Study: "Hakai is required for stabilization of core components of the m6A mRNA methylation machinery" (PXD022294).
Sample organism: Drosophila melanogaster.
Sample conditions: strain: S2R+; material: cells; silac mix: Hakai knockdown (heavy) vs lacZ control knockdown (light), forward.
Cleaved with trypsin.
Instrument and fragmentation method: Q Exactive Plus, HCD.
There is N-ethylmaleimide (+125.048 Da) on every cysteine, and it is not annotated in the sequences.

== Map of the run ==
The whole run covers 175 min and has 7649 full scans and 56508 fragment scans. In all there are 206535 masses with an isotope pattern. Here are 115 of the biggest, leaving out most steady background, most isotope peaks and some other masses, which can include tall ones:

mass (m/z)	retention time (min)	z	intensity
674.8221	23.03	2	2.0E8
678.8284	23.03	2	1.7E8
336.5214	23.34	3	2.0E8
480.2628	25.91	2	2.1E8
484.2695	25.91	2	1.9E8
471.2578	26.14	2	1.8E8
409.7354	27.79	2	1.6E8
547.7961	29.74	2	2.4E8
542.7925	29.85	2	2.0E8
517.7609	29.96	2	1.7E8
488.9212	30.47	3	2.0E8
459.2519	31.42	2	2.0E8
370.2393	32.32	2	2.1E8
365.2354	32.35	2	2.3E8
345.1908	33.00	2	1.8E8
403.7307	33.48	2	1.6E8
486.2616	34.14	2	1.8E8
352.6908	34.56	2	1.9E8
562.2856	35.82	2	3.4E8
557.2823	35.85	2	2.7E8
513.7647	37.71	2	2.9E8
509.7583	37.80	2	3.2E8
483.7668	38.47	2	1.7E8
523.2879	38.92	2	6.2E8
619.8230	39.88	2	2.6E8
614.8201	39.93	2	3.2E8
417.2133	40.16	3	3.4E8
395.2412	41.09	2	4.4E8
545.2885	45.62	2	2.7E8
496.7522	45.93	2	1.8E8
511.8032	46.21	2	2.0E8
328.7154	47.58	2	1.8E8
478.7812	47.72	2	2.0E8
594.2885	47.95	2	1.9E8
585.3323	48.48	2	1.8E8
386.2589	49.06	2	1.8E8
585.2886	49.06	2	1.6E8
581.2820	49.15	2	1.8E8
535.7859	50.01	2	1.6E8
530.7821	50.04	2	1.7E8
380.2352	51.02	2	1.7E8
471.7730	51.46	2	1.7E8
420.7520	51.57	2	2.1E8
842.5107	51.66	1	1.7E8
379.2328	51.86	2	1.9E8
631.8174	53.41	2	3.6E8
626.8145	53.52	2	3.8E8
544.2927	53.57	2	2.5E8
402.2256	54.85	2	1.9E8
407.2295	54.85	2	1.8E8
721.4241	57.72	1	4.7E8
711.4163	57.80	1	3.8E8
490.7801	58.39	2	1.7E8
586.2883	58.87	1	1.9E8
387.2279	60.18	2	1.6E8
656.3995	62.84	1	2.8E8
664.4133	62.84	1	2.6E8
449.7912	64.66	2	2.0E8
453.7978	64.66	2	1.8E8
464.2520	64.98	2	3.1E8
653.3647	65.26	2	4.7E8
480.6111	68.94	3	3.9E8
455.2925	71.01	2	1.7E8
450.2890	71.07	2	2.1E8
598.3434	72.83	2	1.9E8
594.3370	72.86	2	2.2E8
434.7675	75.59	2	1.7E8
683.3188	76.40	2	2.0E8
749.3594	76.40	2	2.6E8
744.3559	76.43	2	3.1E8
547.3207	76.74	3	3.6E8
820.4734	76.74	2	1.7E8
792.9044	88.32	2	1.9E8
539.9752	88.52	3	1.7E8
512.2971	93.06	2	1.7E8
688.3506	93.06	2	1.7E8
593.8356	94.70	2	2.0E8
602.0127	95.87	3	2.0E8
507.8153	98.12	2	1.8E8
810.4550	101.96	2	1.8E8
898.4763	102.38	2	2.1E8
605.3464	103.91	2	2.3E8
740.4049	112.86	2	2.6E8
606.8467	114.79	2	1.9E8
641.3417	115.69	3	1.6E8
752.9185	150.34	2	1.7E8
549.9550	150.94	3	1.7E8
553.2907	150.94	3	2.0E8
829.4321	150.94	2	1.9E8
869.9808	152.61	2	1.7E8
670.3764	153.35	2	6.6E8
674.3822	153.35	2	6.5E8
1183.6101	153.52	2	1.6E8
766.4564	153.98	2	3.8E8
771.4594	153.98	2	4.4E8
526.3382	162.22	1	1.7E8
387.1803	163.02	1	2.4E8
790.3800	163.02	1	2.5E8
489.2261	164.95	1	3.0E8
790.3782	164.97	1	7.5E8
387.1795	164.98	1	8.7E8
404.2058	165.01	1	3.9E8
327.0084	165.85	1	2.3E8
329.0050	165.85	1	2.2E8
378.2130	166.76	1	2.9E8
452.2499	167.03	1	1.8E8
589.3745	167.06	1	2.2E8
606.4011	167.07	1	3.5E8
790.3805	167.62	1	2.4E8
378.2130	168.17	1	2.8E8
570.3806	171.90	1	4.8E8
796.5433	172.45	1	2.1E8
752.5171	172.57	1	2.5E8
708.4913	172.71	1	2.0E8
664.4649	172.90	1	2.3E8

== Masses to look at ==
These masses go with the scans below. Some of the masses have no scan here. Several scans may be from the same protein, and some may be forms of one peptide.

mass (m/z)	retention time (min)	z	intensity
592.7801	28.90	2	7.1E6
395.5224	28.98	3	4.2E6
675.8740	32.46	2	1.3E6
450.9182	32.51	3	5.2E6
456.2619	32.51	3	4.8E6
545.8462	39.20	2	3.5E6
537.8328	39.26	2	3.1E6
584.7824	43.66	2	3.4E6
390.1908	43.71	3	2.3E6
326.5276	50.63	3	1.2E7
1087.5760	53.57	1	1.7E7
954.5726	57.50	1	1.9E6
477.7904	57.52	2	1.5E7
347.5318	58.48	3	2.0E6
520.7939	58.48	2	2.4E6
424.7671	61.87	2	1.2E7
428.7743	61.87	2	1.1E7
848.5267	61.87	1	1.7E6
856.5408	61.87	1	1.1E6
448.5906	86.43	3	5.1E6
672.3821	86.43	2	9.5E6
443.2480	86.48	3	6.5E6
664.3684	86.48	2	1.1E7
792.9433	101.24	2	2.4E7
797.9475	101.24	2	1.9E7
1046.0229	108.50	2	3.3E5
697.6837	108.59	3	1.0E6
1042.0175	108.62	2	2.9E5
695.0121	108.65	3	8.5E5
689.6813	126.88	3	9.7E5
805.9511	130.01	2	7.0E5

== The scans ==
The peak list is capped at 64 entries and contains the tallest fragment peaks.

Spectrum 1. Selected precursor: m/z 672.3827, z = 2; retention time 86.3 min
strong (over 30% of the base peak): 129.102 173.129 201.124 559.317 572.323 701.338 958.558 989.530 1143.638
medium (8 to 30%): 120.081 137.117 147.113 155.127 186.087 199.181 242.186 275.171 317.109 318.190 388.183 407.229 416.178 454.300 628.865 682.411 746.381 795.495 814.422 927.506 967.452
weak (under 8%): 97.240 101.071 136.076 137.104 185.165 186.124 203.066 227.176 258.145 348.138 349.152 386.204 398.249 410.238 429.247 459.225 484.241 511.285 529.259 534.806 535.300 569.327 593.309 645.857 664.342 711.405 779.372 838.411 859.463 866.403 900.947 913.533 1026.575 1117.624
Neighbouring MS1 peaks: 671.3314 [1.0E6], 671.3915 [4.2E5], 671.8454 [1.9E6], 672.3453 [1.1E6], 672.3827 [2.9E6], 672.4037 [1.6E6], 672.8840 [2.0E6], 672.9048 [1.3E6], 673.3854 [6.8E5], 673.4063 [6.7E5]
Peak identities:
101.071: imm Q
136.076: imm Y
137.117: y1-H2O
155.127: y1
173.129: a2
201.124: b2
258.145: b3
318.190: y2
349.152: int GQY
386.204: b4
398.249: y6^2
454.300: y3
534.806: y8-H2O^2
535.300: y8-NH3^2
569.327: y4
572.323: y9^2
628.865: y10^2
682.411: y5
795.495: y6
958.558: y7
1026.575: b9
1143.638: y9
Likeliest peptide: SLGQYILDK(+8.01)YK(+8.01)
Estimated confidence: 99%

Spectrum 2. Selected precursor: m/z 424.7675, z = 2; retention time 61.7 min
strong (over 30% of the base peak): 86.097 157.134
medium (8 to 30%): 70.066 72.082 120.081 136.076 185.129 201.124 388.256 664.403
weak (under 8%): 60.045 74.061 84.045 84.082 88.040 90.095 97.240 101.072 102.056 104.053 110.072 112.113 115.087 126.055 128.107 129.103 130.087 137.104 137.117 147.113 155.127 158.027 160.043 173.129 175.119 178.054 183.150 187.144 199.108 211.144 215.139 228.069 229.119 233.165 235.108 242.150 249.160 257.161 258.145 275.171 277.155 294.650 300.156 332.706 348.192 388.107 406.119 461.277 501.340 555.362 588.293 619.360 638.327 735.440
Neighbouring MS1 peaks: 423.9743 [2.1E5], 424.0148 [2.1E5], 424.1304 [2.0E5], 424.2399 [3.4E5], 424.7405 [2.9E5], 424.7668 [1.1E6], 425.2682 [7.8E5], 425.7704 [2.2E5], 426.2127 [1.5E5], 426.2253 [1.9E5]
Peak identities:
84.045: imm Q-NH3
84.082: imm K-NH3
86.097: imm L/I
101.072: imm Q
129.103: y1-H2O
130.087: y1-NH3
136.076: imm Y
147.113: y1
157.134: a2
185.129: b2
235.108: int AY
242.150: int LQ
249.160: int YI-CO
257.161: y2-H2O
258.145: y2-NH3
275.171: y2
277.155: int YI
332.706: y5^2
348.192: b3
388.256: y3
461.277: b4
501.340: y4
664.403: y5
735.440: y6
Likeliest peptide: LAYILQK
Estimated confidence: 99%

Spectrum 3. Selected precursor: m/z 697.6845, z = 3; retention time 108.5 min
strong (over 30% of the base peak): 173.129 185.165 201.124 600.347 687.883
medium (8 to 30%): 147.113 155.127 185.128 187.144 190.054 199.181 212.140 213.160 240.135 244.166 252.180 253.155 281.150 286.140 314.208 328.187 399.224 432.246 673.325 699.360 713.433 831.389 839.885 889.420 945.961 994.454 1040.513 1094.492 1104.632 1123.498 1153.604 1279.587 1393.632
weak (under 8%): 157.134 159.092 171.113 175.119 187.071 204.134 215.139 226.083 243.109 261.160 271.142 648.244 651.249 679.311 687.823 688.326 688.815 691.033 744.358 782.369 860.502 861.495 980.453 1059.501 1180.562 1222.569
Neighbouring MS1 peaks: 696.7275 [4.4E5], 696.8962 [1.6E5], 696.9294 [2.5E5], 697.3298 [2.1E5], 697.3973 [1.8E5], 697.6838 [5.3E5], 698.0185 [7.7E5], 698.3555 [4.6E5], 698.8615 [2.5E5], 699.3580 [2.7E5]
Peak identities:
155.127: y1
171.113: int AV
173.129: a2
185.165: int VL-CO
187.071: int DA
201.124: b2
213.160: int VL
271.142: int VNG
286.140: int VDA
314.208: b3
328.187: int LVD
399.224: int LVDA
673.325: y5
744.358: y6
782.369: y14^2
831.389: y7
839.885: y15^2
889.420: y16^2
945.961: y17^2
994.454: y8
1059.501: y9-CH4SO
1123.498: y9
1222.569: y10
1279.587: y11
1393.632: y12
Likeliest peptide: TVLVDAVNGVEYSASFM(+15.99)HK(+8.01)
Estimated confidence: 99%

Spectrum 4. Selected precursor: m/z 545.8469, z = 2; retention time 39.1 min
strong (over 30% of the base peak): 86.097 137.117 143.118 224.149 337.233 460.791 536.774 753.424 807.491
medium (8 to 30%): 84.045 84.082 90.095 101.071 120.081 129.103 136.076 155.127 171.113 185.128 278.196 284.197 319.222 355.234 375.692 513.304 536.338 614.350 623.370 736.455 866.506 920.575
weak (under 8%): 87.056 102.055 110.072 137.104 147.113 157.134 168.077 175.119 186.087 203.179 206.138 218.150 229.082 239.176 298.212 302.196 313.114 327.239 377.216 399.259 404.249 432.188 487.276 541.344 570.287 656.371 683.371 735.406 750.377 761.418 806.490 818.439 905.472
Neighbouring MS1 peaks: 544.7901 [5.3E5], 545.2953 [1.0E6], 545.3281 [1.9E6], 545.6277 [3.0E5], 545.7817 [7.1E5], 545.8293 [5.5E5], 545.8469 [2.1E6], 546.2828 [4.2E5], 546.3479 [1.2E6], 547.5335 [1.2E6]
Peak identities:
86.097: imm L/I
137.117: y1-H2O
143.118: a2
155.127: y1
171.113: b2
284.197: b3
298.212: int IIA
327.239: a4
355.234: b4
404.249: y8^2
460.791: y9^2
536.338: y5
623.370: y6
736.455: y7
807.491: y8
920.575: y9
Likeliest peptide: GIIALSGTSK(+8.01)K(+8.01)
Estimated confidence: 99%

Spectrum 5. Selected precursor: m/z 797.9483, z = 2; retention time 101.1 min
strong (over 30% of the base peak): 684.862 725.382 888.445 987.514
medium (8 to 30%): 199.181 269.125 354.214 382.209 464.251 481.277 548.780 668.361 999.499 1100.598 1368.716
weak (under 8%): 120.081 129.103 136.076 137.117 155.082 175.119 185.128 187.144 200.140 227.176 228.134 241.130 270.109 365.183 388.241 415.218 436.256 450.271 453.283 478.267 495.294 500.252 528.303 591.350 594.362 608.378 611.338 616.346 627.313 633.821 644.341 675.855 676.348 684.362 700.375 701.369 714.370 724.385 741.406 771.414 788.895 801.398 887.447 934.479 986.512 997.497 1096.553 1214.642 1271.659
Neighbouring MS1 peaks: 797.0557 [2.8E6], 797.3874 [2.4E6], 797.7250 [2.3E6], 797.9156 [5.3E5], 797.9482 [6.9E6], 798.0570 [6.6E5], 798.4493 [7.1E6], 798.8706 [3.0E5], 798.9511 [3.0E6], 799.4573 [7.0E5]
Peak identities:
136.076: imm Y
155.082: int PG
185.128: y1
199.181: a2
200.140: int NI-CO
227.176: b2
228.134: int NI
269.125: int PGN
382.209: int LPGN
415.218: y3
478.267: b5-NH3
481.277: int PGNIV
495.294: b5
591.350: b6-NH3
608.378: b6
611.338: y5
644.341: int PGNIVY
668.361: y6
675.855: y13-H2O^2
676.348: y13-NH3^2
684.862: y13^2
725.382: y7
741.406: y14^2
888.445: y8
987.514: y9
1100.598: y10
1214.642: y11
1271.659: y12
1368.716: y13
Likeliest peptide: LLPGNIVYGGPVTER(+10.01)
Estimated confidence: 99%

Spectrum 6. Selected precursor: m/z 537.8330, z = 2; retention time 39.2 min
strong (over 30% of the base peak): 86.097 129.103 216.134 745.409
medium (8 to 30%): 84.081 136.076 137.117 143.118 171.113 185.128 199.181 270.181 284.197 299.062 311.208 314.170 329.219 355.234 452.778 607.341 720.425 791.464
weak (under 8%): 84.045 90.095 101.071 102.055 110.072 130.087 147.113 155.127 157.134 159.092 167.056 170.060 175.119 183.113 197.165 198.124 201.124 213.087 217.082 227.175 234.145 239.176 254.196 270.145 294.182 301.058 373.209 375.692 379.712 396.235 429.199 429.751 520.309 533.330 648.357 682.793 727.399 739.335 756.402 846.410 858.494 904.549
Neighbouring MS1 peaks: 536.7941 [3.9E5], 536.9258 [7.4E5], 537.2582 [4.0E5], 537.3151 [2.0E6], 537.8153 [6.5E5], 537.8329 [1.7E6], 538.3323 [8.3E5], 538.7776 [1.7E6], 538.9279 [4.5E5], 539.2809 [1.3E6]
Relative to scan 4, this peptide measures about 16.03 Da lighter. The peaks in common include scan 4's b2, b3 and b4. Moved by the same mass, divided by the ion's charge: scan 4's y5 to 520.309, y6 to 607.341, y7 to 720.425, y8 to 791.464, y8^2 to 396.235.
Peak identities:
84.081: imm K-NH3
86.097: imm L/I
129.103: y1-H2O
130.087: y1-NH3
143.118: a2
147.113: y1
171.113: b2
284.197: b3
355.234: b4
396.235: y8^2
452.778: y9^2
520.309: y5
607.341: y6
720.425: y7
791.464: y8
904.549: y9
Likeliest peptide: GIIALSGTSKK
Estimated confidence: 99%

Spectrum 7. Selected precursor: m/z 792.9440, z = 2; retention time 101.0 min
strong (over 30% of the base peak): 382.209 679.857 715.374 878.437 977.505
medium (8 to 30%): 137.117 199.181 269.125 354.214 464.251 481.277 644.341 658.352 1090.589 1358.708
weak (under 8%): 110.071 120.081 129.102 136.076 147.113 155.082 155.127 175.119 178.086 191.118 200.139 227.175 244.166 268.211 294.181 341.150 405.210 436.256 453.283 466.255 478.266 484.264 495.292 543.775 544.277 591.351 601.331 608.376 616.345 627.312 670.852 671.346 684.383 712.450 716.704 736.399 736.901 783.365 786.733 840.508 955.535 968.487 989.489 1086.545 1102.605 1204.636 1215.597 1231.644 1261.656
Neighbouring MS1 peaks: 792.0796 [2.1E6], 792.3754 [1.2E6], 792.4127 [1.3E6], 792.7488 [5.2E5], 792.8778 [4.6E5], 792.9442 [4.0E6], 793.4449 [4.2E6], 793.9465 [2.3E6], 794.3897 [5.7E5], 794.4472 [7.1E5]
Relative to scan 5, the neutral mass is about 10.01 Da lighter. The peaks in common include that scan's b2, b5 and b6. Shifted by that mass: that scan's y1 to 175.119, y3 to 405.210, y5 to 601.331, y6 to 658.352, y7 to 715.374.
Peak identities:
136.076: imm Y
155.082: int PG
175.119: y1
199.181: a2
227.175: b2
269.125: int PGN
382.209: int LPGN
405.210: y3
478.266: b5-NH3
481.277: int PGNIV
495.292: b5
591.351: b6-NH3
601.331: y5
608.376: b6
644.341: int PGNIVY
658.352: y6
670.852: y13-H2O^2
671.346: y13-NH3^2
679.857: y13^2
715.374: y7
736.399: y14^2
736.901: y14^2 13C
878.437: y8
977.505: y9
1090.589: y10
1204.636: y11
1261.656: y12
1358.708: y13
Likeliest peptide: LLPGNIVYGGPVTER
Estimated confidence: 99%

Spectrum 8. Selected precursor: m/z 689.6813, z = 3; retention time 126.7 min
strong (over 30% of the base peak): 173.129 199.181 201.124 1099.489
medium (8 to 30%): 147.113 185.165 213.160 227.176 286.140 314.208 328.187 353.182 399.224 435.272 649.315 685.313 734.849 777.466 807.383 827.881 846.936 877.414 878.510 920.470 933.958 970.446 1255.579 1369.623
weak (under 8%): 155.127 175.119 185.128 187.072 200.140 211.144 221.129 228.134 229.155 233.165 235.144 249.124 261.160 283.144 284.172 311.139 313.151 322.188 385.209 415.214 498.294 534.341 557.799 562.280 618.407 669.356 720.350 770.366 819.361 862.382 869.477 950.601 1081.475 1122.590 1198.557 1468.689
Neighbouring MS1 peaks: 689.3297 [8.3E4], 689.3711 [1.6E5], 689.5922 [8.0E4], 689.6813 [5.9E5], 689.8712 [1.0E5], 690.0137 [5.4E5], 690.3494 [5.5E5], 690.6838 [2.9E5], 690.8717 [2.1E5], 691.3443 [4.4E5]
Relative to scan 3, the neutral mass is about 24.01 Da lighter. The peaks in common include scan 3's b2 and b3. Moved by the same mass: scan 3's y5 to 649.315, y6 to 720.350, y7 to 807.383, y8 to 970.446, y9 to 1099.489.
Peak identities:
147.113: y1
173.129: a2
185.165: int VL-CO
187.072: int DA
201.124: b2
213.160: int VL
284.172: y2
286.140: int VDA
314.208: b3
328.187: int LVD
385.209: int VDAV
399.224: int LVDA
415.214: y3
562.280: y4
649.315: y5
685.313: y12^2
720.350: y6
734.849: y13^2
770.366: y14^2
807.383: y7
819.361: y15-NH3^2
827.881: y15^2
869.477: b9
877.414: y16^2
933.958: y17^2
970.446: y8
1081.475: y9-H2O
1099.489: y9
1198.557: y10
1255.579: y11
1369.623: y12
1468.689: y13
Likeliest peptide: TVLVDAVNGVEYSASFMHK
Estimated confidence: 99%

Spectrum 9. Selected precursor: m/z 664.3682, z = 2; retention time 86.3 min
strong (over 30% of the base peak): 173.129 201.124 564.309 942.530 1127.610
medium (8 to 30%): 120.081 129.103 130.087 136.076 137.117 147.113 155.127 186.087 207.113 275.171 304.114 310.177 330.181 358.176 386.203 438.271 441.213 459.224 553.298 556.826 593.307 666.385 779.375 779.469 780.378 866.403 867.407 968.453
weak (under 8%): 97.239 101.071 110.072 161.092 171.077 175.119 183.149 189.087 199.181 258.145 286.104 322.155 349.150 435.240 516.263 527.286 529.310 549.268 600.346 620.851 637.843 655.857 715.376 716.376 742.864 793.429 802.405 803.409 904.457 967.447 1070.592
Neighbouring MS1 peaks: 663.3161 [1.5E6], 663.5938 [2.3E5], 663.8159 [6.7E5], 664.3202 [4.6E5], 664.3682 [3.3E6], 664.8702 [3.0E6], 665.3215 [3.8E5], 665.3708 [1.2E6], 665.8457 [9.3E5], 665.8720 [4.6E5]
Compared with scan 1, the neutral mass is about 16.03 Da lighter. Recurring here: that scan's b2, b3 and b4. Shifted by that mass: that scan's y3 to 438.271, y4 to 553.298, y5 to 666.385, y6 to 779.469, y7 to 942.530.
Peak identities:
101.071: imm Q
129.103: y1-H2O
130.087: y1-NH3
136.076: imm Y
147.113: y1
173.129: a2
186.087: int GQ
201.124: b2
258.145: b3
310.177: y2
349.150: int GQY
386.203: b4
438.271: y3
527.286: y8-NH3^2
549.268: b5
553.298: y4
564.309: y9^2
620.851: y10^2
655.857: precursor-NH3^2
666.385: y5
779.469: y6
942.530: y7
1070.592: y8
1127.610: y9
Likeliest peptide: SLGQYILDKYK
Estimated confidence: 99%

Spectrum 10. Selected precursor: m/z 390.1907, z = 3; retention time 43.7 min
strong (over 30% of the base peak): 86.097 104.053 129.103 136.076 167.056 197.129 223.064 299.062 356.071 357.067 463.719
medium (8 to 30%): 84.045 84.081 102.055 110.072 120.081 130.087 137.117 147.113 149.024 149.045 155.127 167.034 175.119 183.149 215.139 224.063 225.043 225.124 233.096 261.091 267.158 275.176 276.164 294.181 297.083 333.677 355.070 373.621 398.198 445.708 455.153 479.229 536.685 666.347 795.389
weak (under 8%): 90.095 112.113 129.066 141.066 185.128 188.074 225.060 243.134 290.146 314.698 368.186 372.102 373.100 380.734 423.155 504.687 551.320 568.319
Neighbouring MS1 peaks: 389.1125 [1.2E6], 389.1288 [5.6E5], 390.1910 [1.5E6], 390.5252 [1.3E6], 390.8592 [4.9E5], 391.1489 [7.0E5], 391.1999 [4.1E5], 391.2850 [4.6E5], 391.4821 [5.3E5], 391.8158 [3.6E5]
Peak identities:
84.045: imm E-H2O
84.081: imm K-NH3
86.097: imm L/I
102.055: a1
104.053: imm M
120.081: imm F
129.103: y1-H2O
130.087: y1-NH3
147.113: y1
215.139: a2
225.124: b2-H2O
243.134: b2
267.158: y4-H2O^2
276.164: y4^2
294.181: y2
333.677: y5^2
398.198: y6^2
463.719: y7^2
551.320: y4
666.347: y5
795.389: y6
Likeliest peptide: ELMEDEKFK
Estimated confidence: 99%

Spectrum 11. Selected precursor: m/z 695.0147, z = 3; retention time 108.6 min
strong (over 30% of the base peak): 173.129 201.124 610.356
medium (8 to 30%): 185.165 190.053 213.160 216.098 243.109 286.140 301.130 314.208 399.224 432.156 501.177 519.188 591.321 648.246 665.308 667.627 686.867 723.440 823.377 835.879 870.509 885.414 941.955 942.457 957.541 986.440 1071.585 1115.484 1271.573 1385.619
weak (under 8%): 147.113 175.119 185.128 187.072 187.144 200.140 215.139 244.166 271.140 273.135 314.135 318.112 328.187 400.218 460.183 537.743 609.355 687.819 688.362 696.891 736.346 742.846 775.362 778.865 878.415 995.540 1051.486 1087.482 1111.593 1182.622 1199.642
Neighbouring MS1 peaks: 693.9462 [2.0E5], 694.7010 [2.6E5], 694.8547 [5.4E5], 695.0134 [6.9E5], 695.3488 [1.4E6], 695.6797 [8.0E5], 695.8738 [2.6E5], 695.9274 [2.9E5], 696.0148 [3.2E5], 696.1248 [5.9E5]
Relative to scan 3, this peptide measures about 8.01 Da lighter. Shared peaks include scan 3's b2 and b3. Shifted by that mass: that scan's y1 to 147.113, y5 to 665.308, y6 to 736.346, y7 to 823.377, y8 to 986.440.
Peak identities:
147.113: y1
173.129: a2
201.124: b2
271.140: int VNG
286.140: int VDA
314.208: b3
328.187: int LVD
399.224: int LVDA
665.308: y5
736.346: y6
742.846: y13^2
823.377: y7
835.879: y15^2
885.414: y16^2
941.955: y17^2
942.457: y17^2 13C
986.440: y8
1051.486: y9-CH4SO
1115.484: y9
1271.573: y11
1385.619: y12
Likeliest peptide: TVLVDAVNGVEYSASFM(+15.99)HK
Estimated confidence: 99%

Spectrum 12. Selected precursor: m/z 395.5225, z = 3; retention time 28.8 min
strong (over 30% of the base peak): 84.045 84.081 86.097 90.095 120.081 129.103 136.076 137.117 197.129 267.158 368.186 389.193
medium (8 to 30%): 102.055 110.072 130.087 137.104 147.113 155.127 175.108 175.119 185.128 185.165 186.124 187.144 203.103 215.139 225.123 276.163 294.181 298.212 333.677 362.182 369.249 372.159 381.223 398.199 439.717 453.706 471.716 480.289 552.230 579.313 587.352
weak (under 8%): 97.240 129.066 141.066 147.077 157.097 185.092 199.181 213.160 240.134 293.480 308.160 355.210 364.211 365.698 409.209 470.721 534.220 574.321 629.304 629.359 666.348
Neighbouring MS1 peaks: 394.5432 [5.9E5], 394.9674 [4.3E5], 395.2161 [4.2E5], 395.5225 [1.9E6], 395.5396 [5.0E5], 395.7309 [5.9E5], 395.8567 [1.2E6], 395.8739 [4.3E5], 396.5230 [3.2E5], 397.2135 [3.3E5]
Relative to scan 10, the neutral mass is about 16.00 Da heavier. The peaks in common include scan 10's y1, y2, y4^2, y5, y5^2 and y6^2. Shifted by that mass, divided by the ion's charge: scan 10's y7^2 to 471.716.
Peak identities:
84.045: imm E-H2O
84.081: imm K-NH3
86.097: imm L/I
102.055: a1
120.081: imm F
129.103: y1-H2O
130.087: y1-NH3
147.113: y1
215.139: a2
225.123: b2-H2O
267.158: y4-H2O^2
276.163: y4^2
294.181: y2
333.677: y5^2
372.159: b3-H2O
389.193: y6-H2O^2
398.199: y6^2
439.717: y7-CH4SO^2
471.716: y7^2
666.348: y5
Likeliest peptide: ELM(+15.99)EDEKFK
Estimated confidence: 99%

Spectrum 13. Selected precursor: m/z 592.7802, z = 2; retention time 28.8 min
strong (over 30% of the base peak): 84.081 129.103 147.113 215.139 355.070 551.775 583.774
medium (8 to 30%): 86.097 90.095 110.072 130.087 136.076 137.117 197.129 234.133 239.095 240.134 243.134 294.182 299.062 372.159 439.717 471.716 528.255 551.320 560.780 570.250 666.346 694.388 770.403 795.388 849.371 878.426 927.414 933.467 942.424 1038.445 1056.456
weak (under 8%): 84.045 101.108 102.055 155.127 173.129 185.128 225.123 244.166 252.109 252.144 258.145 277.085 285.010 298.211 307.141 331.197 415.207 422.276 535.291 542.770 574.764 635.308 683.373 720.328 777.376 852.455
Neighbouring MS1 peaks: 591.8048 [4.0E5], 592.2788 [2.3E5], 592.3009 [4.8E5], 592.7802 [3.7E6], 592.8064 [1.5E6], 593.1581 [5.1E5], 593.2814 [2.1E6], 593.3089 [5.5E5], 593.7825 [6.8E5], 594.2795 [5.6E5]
The same neutral mass as scan 12, in a different charge state and at about the same time. The peaks in common include that scan's y1, y2, y5 and y7^2.
Peak identities:
84.045: imm E-H2O
84.081: imm K-NH3
86.097: imm L/I
101.108: imm K
102.055: a1
129.103: y1-H2O
130.087: y1-NH3
147.113: y1
215.139: a2
225.123: b2-H2O
243.134: b2
294.182: y2
372.159: b3-H2O
422.276: y3
439.717: y7-CH4SO^2
471.716: y7^2
528.255: y8^2
551.320: y4
560.780: precursor-CH4SO^2
583.774: precursor-H2O^2
666.346: y5
777.376: y6-H2O
795.388: y6
878.426: y7-CH4SO
942.424: y7
1038.445: b8
Likeliest peptide: ELM(+15.99)EDEKFK
Estimated confidence: 99%

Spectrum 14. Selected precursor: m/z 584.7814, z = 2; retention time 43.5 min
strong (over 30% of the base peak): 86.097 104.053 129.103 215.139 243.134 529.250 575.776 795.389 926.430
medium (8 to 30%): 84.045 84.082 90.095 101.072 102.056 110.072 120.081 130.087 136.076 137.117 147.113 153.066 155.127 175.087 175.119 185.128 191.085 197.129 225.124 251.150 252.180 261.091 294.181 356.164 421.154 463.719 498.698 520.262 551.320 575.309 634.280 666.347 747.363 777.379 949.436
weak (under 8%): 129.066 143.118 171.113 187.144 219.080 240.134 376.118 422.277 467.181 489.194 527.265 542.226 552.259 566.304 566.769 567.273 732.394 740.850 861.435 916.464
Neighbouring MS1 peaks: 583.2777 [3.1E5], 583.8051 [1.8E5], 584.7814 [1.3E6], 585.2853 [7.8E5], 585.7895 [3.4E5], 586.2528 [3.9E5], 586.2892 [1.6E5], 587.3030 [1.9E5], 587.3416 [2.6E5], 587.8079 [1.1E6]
Same neutral mass as scan 10, in a different charge state and at about the same time. Recurring here: that scan's b2, y1, y2, y4, y5, y6 and y7^2.
Peak identities:
84.045: imm E-H2O
84.082: imm K-NH3
86.097: imm L/I
102.056: a1
104.053: imm M
120.081: imm F
129.103: y1-H2O
130.087: y1-NH3
147.113: y1
215.139: a2
225.124: b2-H2O
243.134: b2
261.091: int ME
294.181: y2
356.164: b3-H2O
376.118: int MED
422.277: y3
463.719: y7^2
520.262: y8^2
551.320: y4
575.776: precursor-H2O^2
666.347: y5
777.379: y6-H2O
795.389: y6
926.430: y7
Likeliest peptide: ELMEDEKFK
Estimated confidence: 99%

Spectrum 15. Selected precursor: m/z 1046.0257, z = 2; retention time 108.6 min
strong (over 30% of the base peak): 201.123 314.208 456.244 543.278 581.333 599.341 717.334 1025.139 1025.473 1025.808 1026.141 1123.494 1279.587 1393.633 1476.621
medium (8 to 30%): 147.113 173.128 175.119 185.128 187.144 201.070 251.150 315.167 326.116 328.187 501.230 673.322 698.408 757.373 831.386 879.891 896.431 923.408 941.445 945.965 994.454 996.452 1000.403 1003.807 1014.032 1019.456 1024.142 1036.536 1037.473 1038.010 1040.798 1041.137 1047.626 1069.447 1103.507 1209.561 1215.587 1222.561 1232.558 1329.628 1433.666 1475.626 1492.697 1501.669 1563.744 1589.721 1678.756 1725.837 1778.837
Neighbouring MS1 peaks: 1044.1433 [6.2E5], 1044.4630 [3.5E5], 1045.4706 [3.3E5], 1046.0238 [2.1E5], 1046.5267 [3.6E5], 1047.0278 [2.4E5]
The same neutral mass as scan 3, at another charge and at about the same time. The peaks in common include scan 3's y5, y7, y8, y9, y10, y11, y12 and y17^2.
Peak identities:
173.128: a2
201.123: b2
314.208: b3
328.187: int LVD
581.333: b6-H2O
599.341: b6
673.322: y5
698.408: b7
831.386: y7
945.965: y17^2
994.454: y8
1123.494: y9
1215.587: y11-CH4SO
1222.561: y10
1279.587: y11
1329.628: y12-CH4SO
1393.633: y12
1492.697: y13
1563.744: y14
1678.756: y15
Likeliest peptide: TVLVDAVNGVEYSASFM(+15.99)HK(+8.01)
Estimated confidence: 99%

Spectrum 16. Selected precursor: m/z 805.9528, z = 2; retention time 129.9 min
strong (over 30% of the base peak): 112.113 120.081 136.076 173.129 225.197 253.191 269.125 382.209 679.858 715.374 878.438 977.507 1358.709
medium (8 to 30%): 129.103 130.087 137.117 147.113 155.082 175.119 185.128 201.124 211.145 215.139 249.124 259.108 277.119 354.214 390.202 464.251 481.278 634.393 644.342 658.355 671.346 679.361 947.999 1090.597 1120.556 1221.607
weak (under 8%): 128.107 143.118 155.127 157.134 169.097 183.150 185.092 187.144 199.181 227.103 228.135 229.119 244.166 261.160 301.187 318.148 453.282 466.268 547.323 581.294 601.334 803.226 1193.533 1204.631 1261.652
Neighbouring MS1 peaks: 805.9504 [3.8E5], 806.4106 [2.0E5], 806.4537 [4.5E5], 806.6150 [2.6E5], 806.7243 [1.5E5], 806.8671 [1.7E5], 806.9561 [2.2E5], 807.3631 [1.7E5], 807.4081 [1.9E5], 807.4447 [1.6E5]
Relative to scan 7, this peptide measures about 26.02 Da heavier. The peaks in common include that scan's y7, y8, y9, y10, y11, y12, y13 and y13^2. Moved by the same mass: scan 7's b2 to 253.191, b6 to 634.393.
Peak identities:
112.113: a1
136.076: imm Y
155.082: int PG
173.129: int VT-CO
175.119: y1
183.150: int LP-CO
201.124: int VT
211.145: int LP
225.197: a2
228.135: int NI
253.191: b2
269.125: int PGN
382.209: int LPGN
481.278: int PGNIV
601.334: y5
634.393: b6
644.342: int PGNIVY
658.355: y6
671.346: y13-NH3^2
679.858: y13^2
715.374: y7
878.438: y8
977.507: y9
1090.597: y10
1204.631: y11
1261.652: y12
1358.709: y13
Likeliest peptide: (+26.02)-LLPGNIVYGGPVTER
Estimated confidence: 85%

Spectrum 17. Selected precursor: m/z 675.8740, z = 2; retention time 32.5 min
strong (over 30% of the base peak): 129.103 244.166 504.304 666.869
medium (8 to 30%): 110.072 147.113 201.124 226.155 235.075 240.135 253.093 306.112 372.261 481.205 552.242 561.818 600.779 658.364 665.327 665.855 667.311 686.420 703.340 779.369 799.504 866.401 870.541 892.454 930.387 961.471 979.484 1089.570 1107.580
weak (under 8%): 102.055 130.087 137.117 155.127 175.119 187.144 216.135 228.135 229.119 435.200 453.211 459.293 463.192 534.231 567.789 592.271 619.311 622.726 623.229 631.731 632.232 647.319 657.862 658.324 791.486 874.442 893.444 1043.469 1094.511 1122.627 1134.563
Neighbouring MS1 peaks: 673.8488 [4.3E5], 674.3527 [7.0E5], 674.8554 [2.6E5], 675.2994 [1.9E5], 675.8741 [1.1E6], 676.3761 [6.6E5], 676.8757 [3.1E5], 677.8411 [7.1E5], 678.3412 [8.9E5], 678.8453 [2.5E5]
Peak identities:
102.055: a1
110.072: imm H
129.103: y1-H2O
130.087: y1-NH3
147.113: y1
201.124: a2
216.135: int SK
226.155: y2-H2O
228.135: int IN
229.119: b2
244.166: y2
253.093: int DH
372.261: y3
453.211: a4
459.293: y4
463.192: b4-H2O
481.205: b4
504.304: y9^2
534.231: b5-H2O
552.242: b5
561.818: y10^2
647.319: b6-H2O
665.327: b6
666.869: precursor-H2O^2
686.420: y6
779.369: b7
799.504: y7
870.541: y8
874.442: b8-H2O
892.454: b8
961.471: b9-H2O
979.484: b9
1089.570: b10-H2O
1107.580: b10
1122.627: y10
Likeliest peptide: EVDHAINLSKPK
Estimated confidence: 99%

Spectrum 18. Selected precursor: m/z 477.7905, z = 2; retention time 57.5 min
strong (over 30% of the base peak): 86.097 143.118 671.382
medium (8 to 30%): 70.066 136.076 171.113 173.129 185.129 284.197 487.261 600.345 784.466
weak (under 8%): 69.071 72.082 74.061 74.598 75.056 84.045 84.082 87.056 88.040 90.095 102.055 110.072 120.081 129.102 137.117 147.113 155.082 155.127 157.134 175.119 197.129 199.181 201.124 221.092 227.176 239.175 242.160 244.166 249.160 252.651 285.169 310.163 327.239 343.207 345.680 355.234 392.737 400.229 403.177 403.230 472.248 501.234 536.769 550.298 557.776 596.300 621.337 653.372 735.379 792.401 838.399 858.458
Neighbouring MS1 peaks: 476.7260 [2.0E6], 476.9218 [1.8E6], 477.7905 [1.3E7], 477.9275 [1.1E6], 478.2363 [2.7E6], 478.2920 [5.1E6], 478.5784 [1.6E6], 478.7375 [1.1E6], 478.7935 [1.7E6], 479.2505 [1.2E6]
Relative to scan 4, this peptide measures about 136.11 Da lighter. Shared peaks include that scan's b2, b3, b4 and y1. Moved by the same mass: that scan's y5 to 400.229 (y4 here), y6 to 487.261 (y5 here), y7 to 600.345 (y6 here), y8 to 671.382 (y7 here), y9 to 784.466 (y8 here).
Peak identities:
74.061: imm T
86.097: imm L/I
137.117: y1-H2O
143.118: a2
155.127: y1
157.134: int IA-CO
171.113: b2
173.129: int LS-CO
185.129: int IA
199.181: int II-CO
201.124: int LS
227.176: int II
242.160: y2
284.197: b3
327.239: a4
343.207: y3
355.234: b4
392.737: y8^2
400.229: y4
487.261: y5
600.345: y6
653.372: y7-H2O
671.382: y7
784.466: y8
Likeliest peptide: GIIALSGTSK(+8.01)
Estimated confidence: 99%

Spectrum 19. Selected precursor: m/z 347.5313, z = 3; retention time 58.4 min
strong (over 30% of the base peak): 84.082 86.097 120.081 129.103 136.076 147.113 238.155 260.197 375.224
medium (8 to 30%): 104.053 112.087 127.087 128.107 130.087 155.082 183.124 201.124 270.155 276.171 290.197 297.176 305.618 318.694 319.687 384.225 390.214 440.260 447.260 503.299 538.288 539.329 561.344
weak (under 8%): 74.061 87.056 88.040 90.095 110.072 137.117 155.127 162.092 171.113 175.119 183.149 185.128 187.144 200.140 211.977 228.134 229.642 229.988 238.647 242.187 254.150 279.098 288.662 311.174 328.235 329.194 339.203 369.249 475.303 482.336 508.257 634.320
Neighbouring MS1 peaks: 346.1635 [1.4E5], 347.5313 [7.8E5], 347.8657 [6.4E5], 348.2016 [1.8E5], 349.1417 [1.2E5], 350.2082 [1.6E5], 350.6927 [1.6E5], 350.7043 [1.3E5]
Peak identities:
74.061: y1^2
84.082: imm K-NH3
86.097: imm L/I
87.056: imm N
88.040: imm D
120.081: imm F
129.103: y1-H2O
130.087: y1-NH3
136.076: imm Y
147.113: y1
200.140: int NI-CO
228.134: int NI
242.187: y2-H2O
260.197: y2
276.171: b2
279.098: int YD
375.224: y3
390.214: b3
447.260: y7^2
475.303: a4
503.299: b4
538.288: y4
Likeliest peptide: FKNIYDLK
Estimated confidence: 99%

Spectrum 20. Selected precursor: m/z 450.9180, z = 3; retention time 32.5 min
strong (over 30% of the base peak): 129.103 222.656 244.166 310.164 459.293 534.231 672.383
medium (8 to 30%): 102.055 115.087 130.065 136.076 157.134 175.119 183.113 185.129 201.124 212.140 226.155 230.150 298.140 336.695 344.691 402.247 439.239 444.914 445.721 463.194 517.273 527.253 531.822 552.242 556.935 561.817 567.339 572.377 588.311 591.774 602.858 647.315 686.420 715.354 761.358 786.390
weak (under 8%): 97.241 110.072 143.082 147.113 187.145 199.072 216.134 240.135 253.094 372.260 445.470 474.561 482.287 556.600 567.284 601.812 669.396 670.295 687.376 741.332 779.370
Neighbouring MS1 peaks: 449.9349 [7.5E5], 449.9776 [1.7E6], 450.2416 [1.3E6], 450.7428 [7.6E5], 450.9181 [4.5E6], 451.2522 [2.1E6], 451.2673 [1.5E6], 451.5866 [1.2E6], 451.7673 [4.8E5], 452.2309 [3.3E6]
Same neutral mass as scan 17, at another charge and at about the same time. Recurring here: scan 17's b5, b7, y1, y2, y3, y4, y6 and y10^2.
Peak identities:
102.055: a1
110.072: imm H
129.103: y1-H2O
147.113: y1
201.124: a2
226.155: y2-H2O
230.150: y4^2
244.166: y2
372.260: y3
444.914: precursor-H2O^3
459.293: y4
463.194: b4-H2O
534.231: b5-H2O
552.242: b5
561.817: y10^2
572.377: y5
647.315: b6-H2O
669.396: y6-NH3
686.420: y6
761.358: b7-H2O
779.370: b7
Likeliest peptide: EVDHAINLSKPK
Estimated confidence: 99%

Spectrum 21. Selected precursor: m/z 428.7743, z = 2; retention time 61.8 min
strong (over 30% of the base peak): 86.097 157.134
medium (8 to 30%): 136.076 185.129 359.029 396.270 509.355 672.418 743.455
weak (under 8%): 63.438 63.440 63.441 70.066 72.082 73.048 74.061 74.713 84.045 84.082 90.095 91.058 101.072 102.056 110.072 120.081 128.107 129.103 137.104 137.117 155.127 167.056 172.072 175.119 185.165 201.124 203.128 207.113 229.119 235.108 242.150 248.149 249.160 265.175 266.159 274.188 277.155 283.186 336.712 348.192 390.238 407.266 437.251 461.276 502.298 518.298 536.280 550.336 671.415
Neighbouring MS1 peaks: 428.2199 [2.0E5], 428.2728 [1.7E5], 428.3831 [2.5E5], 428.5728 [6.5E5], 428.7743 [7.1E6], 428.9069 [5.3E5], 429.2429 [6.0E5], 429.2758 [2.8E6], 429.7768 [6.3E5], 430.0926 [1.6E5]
Against scan 2, the neutral mass is about 8.01 Da heavier. Recurring here: that scan's b2, b3 and b4. Shifted by that mass: scan 2's y1 to 155.127, y2 to 283.186, y3 to 396.270, y4 to 509.355, y5 to 672.418.
Peak identities:
84.045: imm Q-NH3
86.097: imm L/I
101.072: imm Q
136.076: imm Y
137.117: y1-H2O
155.127: y1
157.134: a2
185.129: b2
207.113: int AY-CO
235.108: int AY
242.150: int LQ
249.160: int YI-CO
265.175: y2-H2O
266.159: y2-NH3
277.155: int YI
283.186: y2
336.712: y5^2
348.192: b3
390.238: int YIL
396.270: y3
461.276: b4
509.355: y4
518.298: int YILQ
672.418: y5
743.455: y6
Likeliest peptide: LAYILQK(+8.01)
Estimated confidence: 99%

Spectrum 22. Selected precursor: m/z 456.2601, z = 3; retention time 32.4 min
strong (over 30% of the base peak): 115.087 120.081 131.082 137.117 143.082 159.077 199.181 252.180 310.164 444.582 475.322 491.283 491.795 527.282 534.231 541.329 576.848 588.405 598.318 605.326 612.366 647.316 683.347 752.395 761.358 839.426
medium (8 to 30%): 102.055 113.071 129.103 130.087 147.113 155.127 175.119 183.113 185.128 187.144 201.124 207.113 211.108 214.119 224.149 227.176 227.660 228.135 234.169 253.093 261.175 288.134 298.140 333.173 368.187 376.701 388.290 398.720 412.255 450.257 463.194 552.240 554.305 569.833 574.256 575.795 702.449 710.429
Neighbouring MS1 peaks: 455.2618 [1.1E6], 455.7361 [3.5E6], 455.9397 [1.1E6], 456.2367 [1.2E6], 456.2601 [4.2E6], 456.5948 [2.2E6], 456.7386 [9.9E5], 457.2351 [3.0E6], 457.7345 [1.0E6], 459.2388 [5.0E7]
Relative to scan 17, the neutral mass is about 16.03 Da heavier. Shared peaks include scan 17's b5. Shifted by that mass, divided by the ion's charge: that scan's y3 to 388.290, y4 to 475.322, y6 to 702.449, y10^2 to 569.833.
Peak identities:
102.055: a1
137.117: y1-H2O
155.127: y1
201.124: a2
211.108: b2-H2O
234.169: y2-H2O
252.180: y2
388.290: y3
412.255: int AINL
450.257: precursor-H2O^3
463.194: b4-H2O
475.322: y4
534.231: b5-H2O
552.240: b5
569.833: y10^2
588.405: y5
598.318: b11-NH3^2
647.316: b6-H2O
702.449: y6
761.358: b7-H2O
Likeliest peptide: EVDHAINLSK(+8.01)PK(+8.01)
Estimated confidence: 99%

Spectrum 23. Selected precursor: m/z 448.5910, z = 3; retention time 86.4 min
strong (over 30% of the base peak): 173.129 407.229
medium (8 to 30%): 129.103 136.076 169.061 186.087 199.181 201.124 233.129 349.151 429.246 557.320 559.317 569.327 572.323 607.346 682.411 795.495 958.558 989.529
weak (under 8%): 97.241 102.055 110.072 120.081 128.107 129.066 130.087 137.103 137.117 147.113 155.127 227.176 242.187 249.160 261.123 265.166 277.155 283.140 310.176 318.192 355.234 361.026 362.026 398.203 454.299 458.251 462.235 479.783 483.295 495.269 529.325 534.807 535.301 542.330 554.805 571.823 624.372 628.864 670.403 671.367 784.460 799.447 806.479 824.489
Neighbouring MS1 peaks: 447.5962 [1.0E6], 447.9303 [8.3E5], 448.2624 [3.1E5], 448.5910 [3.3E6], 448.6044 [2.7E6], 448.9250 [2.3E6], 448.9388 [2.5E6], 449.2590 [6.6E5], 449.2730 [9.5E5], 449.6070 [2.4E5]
Same neutral mass as scan 1, in a different charge state and at about the same time. The peaks in common include that scan's y2, y3, y4, y5, y6, y7, y9^2 and y10^2.
Peak identities:
136.076: imm Y
137.117: y1-H2O
155.127: y1
173.129: a2
186.087: int GQ
199.181: int IL-CO
201.124: b2
227.176: int IL
249.160: int YI-CO
277.155: int YI
318.192: y2
349.151: int GQY
454.299: y3
462.235: int LGQY
479.783: y7^2
534.807: y8-H2O^2
535.301: y8-NH3^2
569.327: y4
572.323: y9^2
628.864: y10^2
682.411: y5
795.495: y6
958.558: y7
Likeliest peptide: SLGQYILDK(+8.01)YK(+8.01)
Estimated confidence: 99%

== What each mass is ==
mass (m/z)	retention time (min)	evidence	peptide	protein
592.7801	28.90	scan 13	ELM(+15.99)EDEKFK	Luciferin 4-monooxygenase (Q9VCC6)
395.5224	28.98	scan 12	ELM(+15.99)EDEKFK	Luciferin 4-monooxygenase (Q9VCC6)
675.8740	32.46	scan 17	EVDHAINLSKPK	Luciferin 4-monooxygenase (Q9VCC6)
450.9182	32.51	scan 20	EVDHAINLSKPK	Luciferin 4-monooxygenase (Q9VCC6)
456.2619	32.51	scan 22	EVDHAINLSK(+8.01)PK(+8.01)	Luciferin 4-monooxygenase (Q9VCC6)
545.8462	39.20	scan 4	GIIALSGTSK(+8.01)K(+8.01)	Luciferin 4-monooxygenase (Q9VCC6)
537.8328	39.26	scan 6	GIIALSGTSKK	Luciferin 4-monooxygenase (Q9VCC6)
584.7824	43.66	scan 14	ELMEDEKFK	Luciferin 4-monooxygenase (Q9VCC6)
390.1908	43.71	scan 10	ELMEDEKFK	Luciferin 4-monooxygenase (Q9VCC6)
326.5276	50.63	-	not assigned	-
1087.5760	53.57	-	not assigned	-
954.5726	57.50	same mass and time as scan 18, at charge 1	GIIALSGTSK(+8.01)	Luciferin 4-monooxygenase (Q9VCC6)
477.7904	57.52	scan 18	GIIALSGTSK(+8.01)	Luciferin 4-monooxygenase (Q9VCC6)
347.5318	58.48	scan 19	FKNIYDLK	Luciferin 4-monooxygenase (Q9VCC6)
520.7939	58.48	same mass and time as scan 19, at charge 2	FKNIYDLK	Luciferin 4-monooxygenase (Q9VCC6)
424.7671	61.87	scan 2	LAYILQK	Luciferin 4-monooxygenase (Q9VCC6)
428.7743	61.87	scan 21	LAYILQK(+8.01)	Luciferin 4-monooxygenase (Q9VCC6)
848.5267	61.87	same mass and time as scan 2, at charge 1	LAYILQK	Luciferin 4-monooxygenase (Q9VCC6)
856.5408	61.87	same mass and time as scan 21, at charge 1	LAYILQK(+8.01)	Luciferin 4-monooxygenase (Q9VCC6)
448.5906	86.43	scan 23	SLGQYILDK(+8.01)YK(+8.01)	Luciferin 4-monooxygenase (Q9VCC6)
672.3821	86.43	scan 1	SLGQYILDK(+8.01)YK(+8.01)	Luciferin 4-monooxygenase (Q9VCC6)
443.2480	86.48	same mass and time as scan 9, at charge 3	SLGQYILDKYK	Luciferin 4-monooxygenase (Q9VCC6)
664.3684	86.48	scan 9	SLGQYILDKYK	Luciferin 4-monooxygenase (Q9VCC6)
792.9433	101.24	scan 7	LLPGNIVYGGPVTER	Luciferin 4-monooxygenase (Q9VCC6)
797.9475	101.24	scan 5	LLPGNIVYGGPVTER(+10.01)	Luciferin 4-monooxygenase (Q9VCC6)
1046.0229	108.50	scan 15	TVLVDAVNGVEYSASFM(+15.99)HK(+8.01)	Luciferin 4-monooxygenase (Q9VCC6)
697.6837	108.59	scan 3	TVLVDAVNGVEYSASFM(+15.99)HK(+8.01)	Luciferin 4-monooxygenase (Q9VCC6)
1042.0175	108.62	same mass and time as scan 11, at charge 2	TVLVDAVNGVEYSASFM(+15.99)HK	Luciferin 4-monooxygenase (Q9VCC6)
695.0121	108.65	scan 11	TVLVDAVNGVEYSASFM(+15.99)HK	Luciferin 4-monooxygenase (Q9VCC6)
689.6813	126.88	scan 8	TVLVDAVNGVEYSASFMHK	Luciferin 4-monooxygenase (Q9VCC6)
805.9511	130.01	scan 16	(+26.02)-LLPGNIVYGGPVTER	Luciferin 4-monooxygenase (Q9VCC6)

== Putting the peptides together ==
- Scans 1, 2, 3, 4, 5, 6, 7, 8, 9, 10, 11, 12, 13, 14, 15, 16, 17, 18, 19, 20, 21, 22 and 23: 9 peptides of Luciferin 4-monooxygenase (Dmel\CG6178, Q9VCC6). These scans cover residues 5-19, 26-36, 42-60, 65-71, 115-126 and 150-177 of its 544 residues.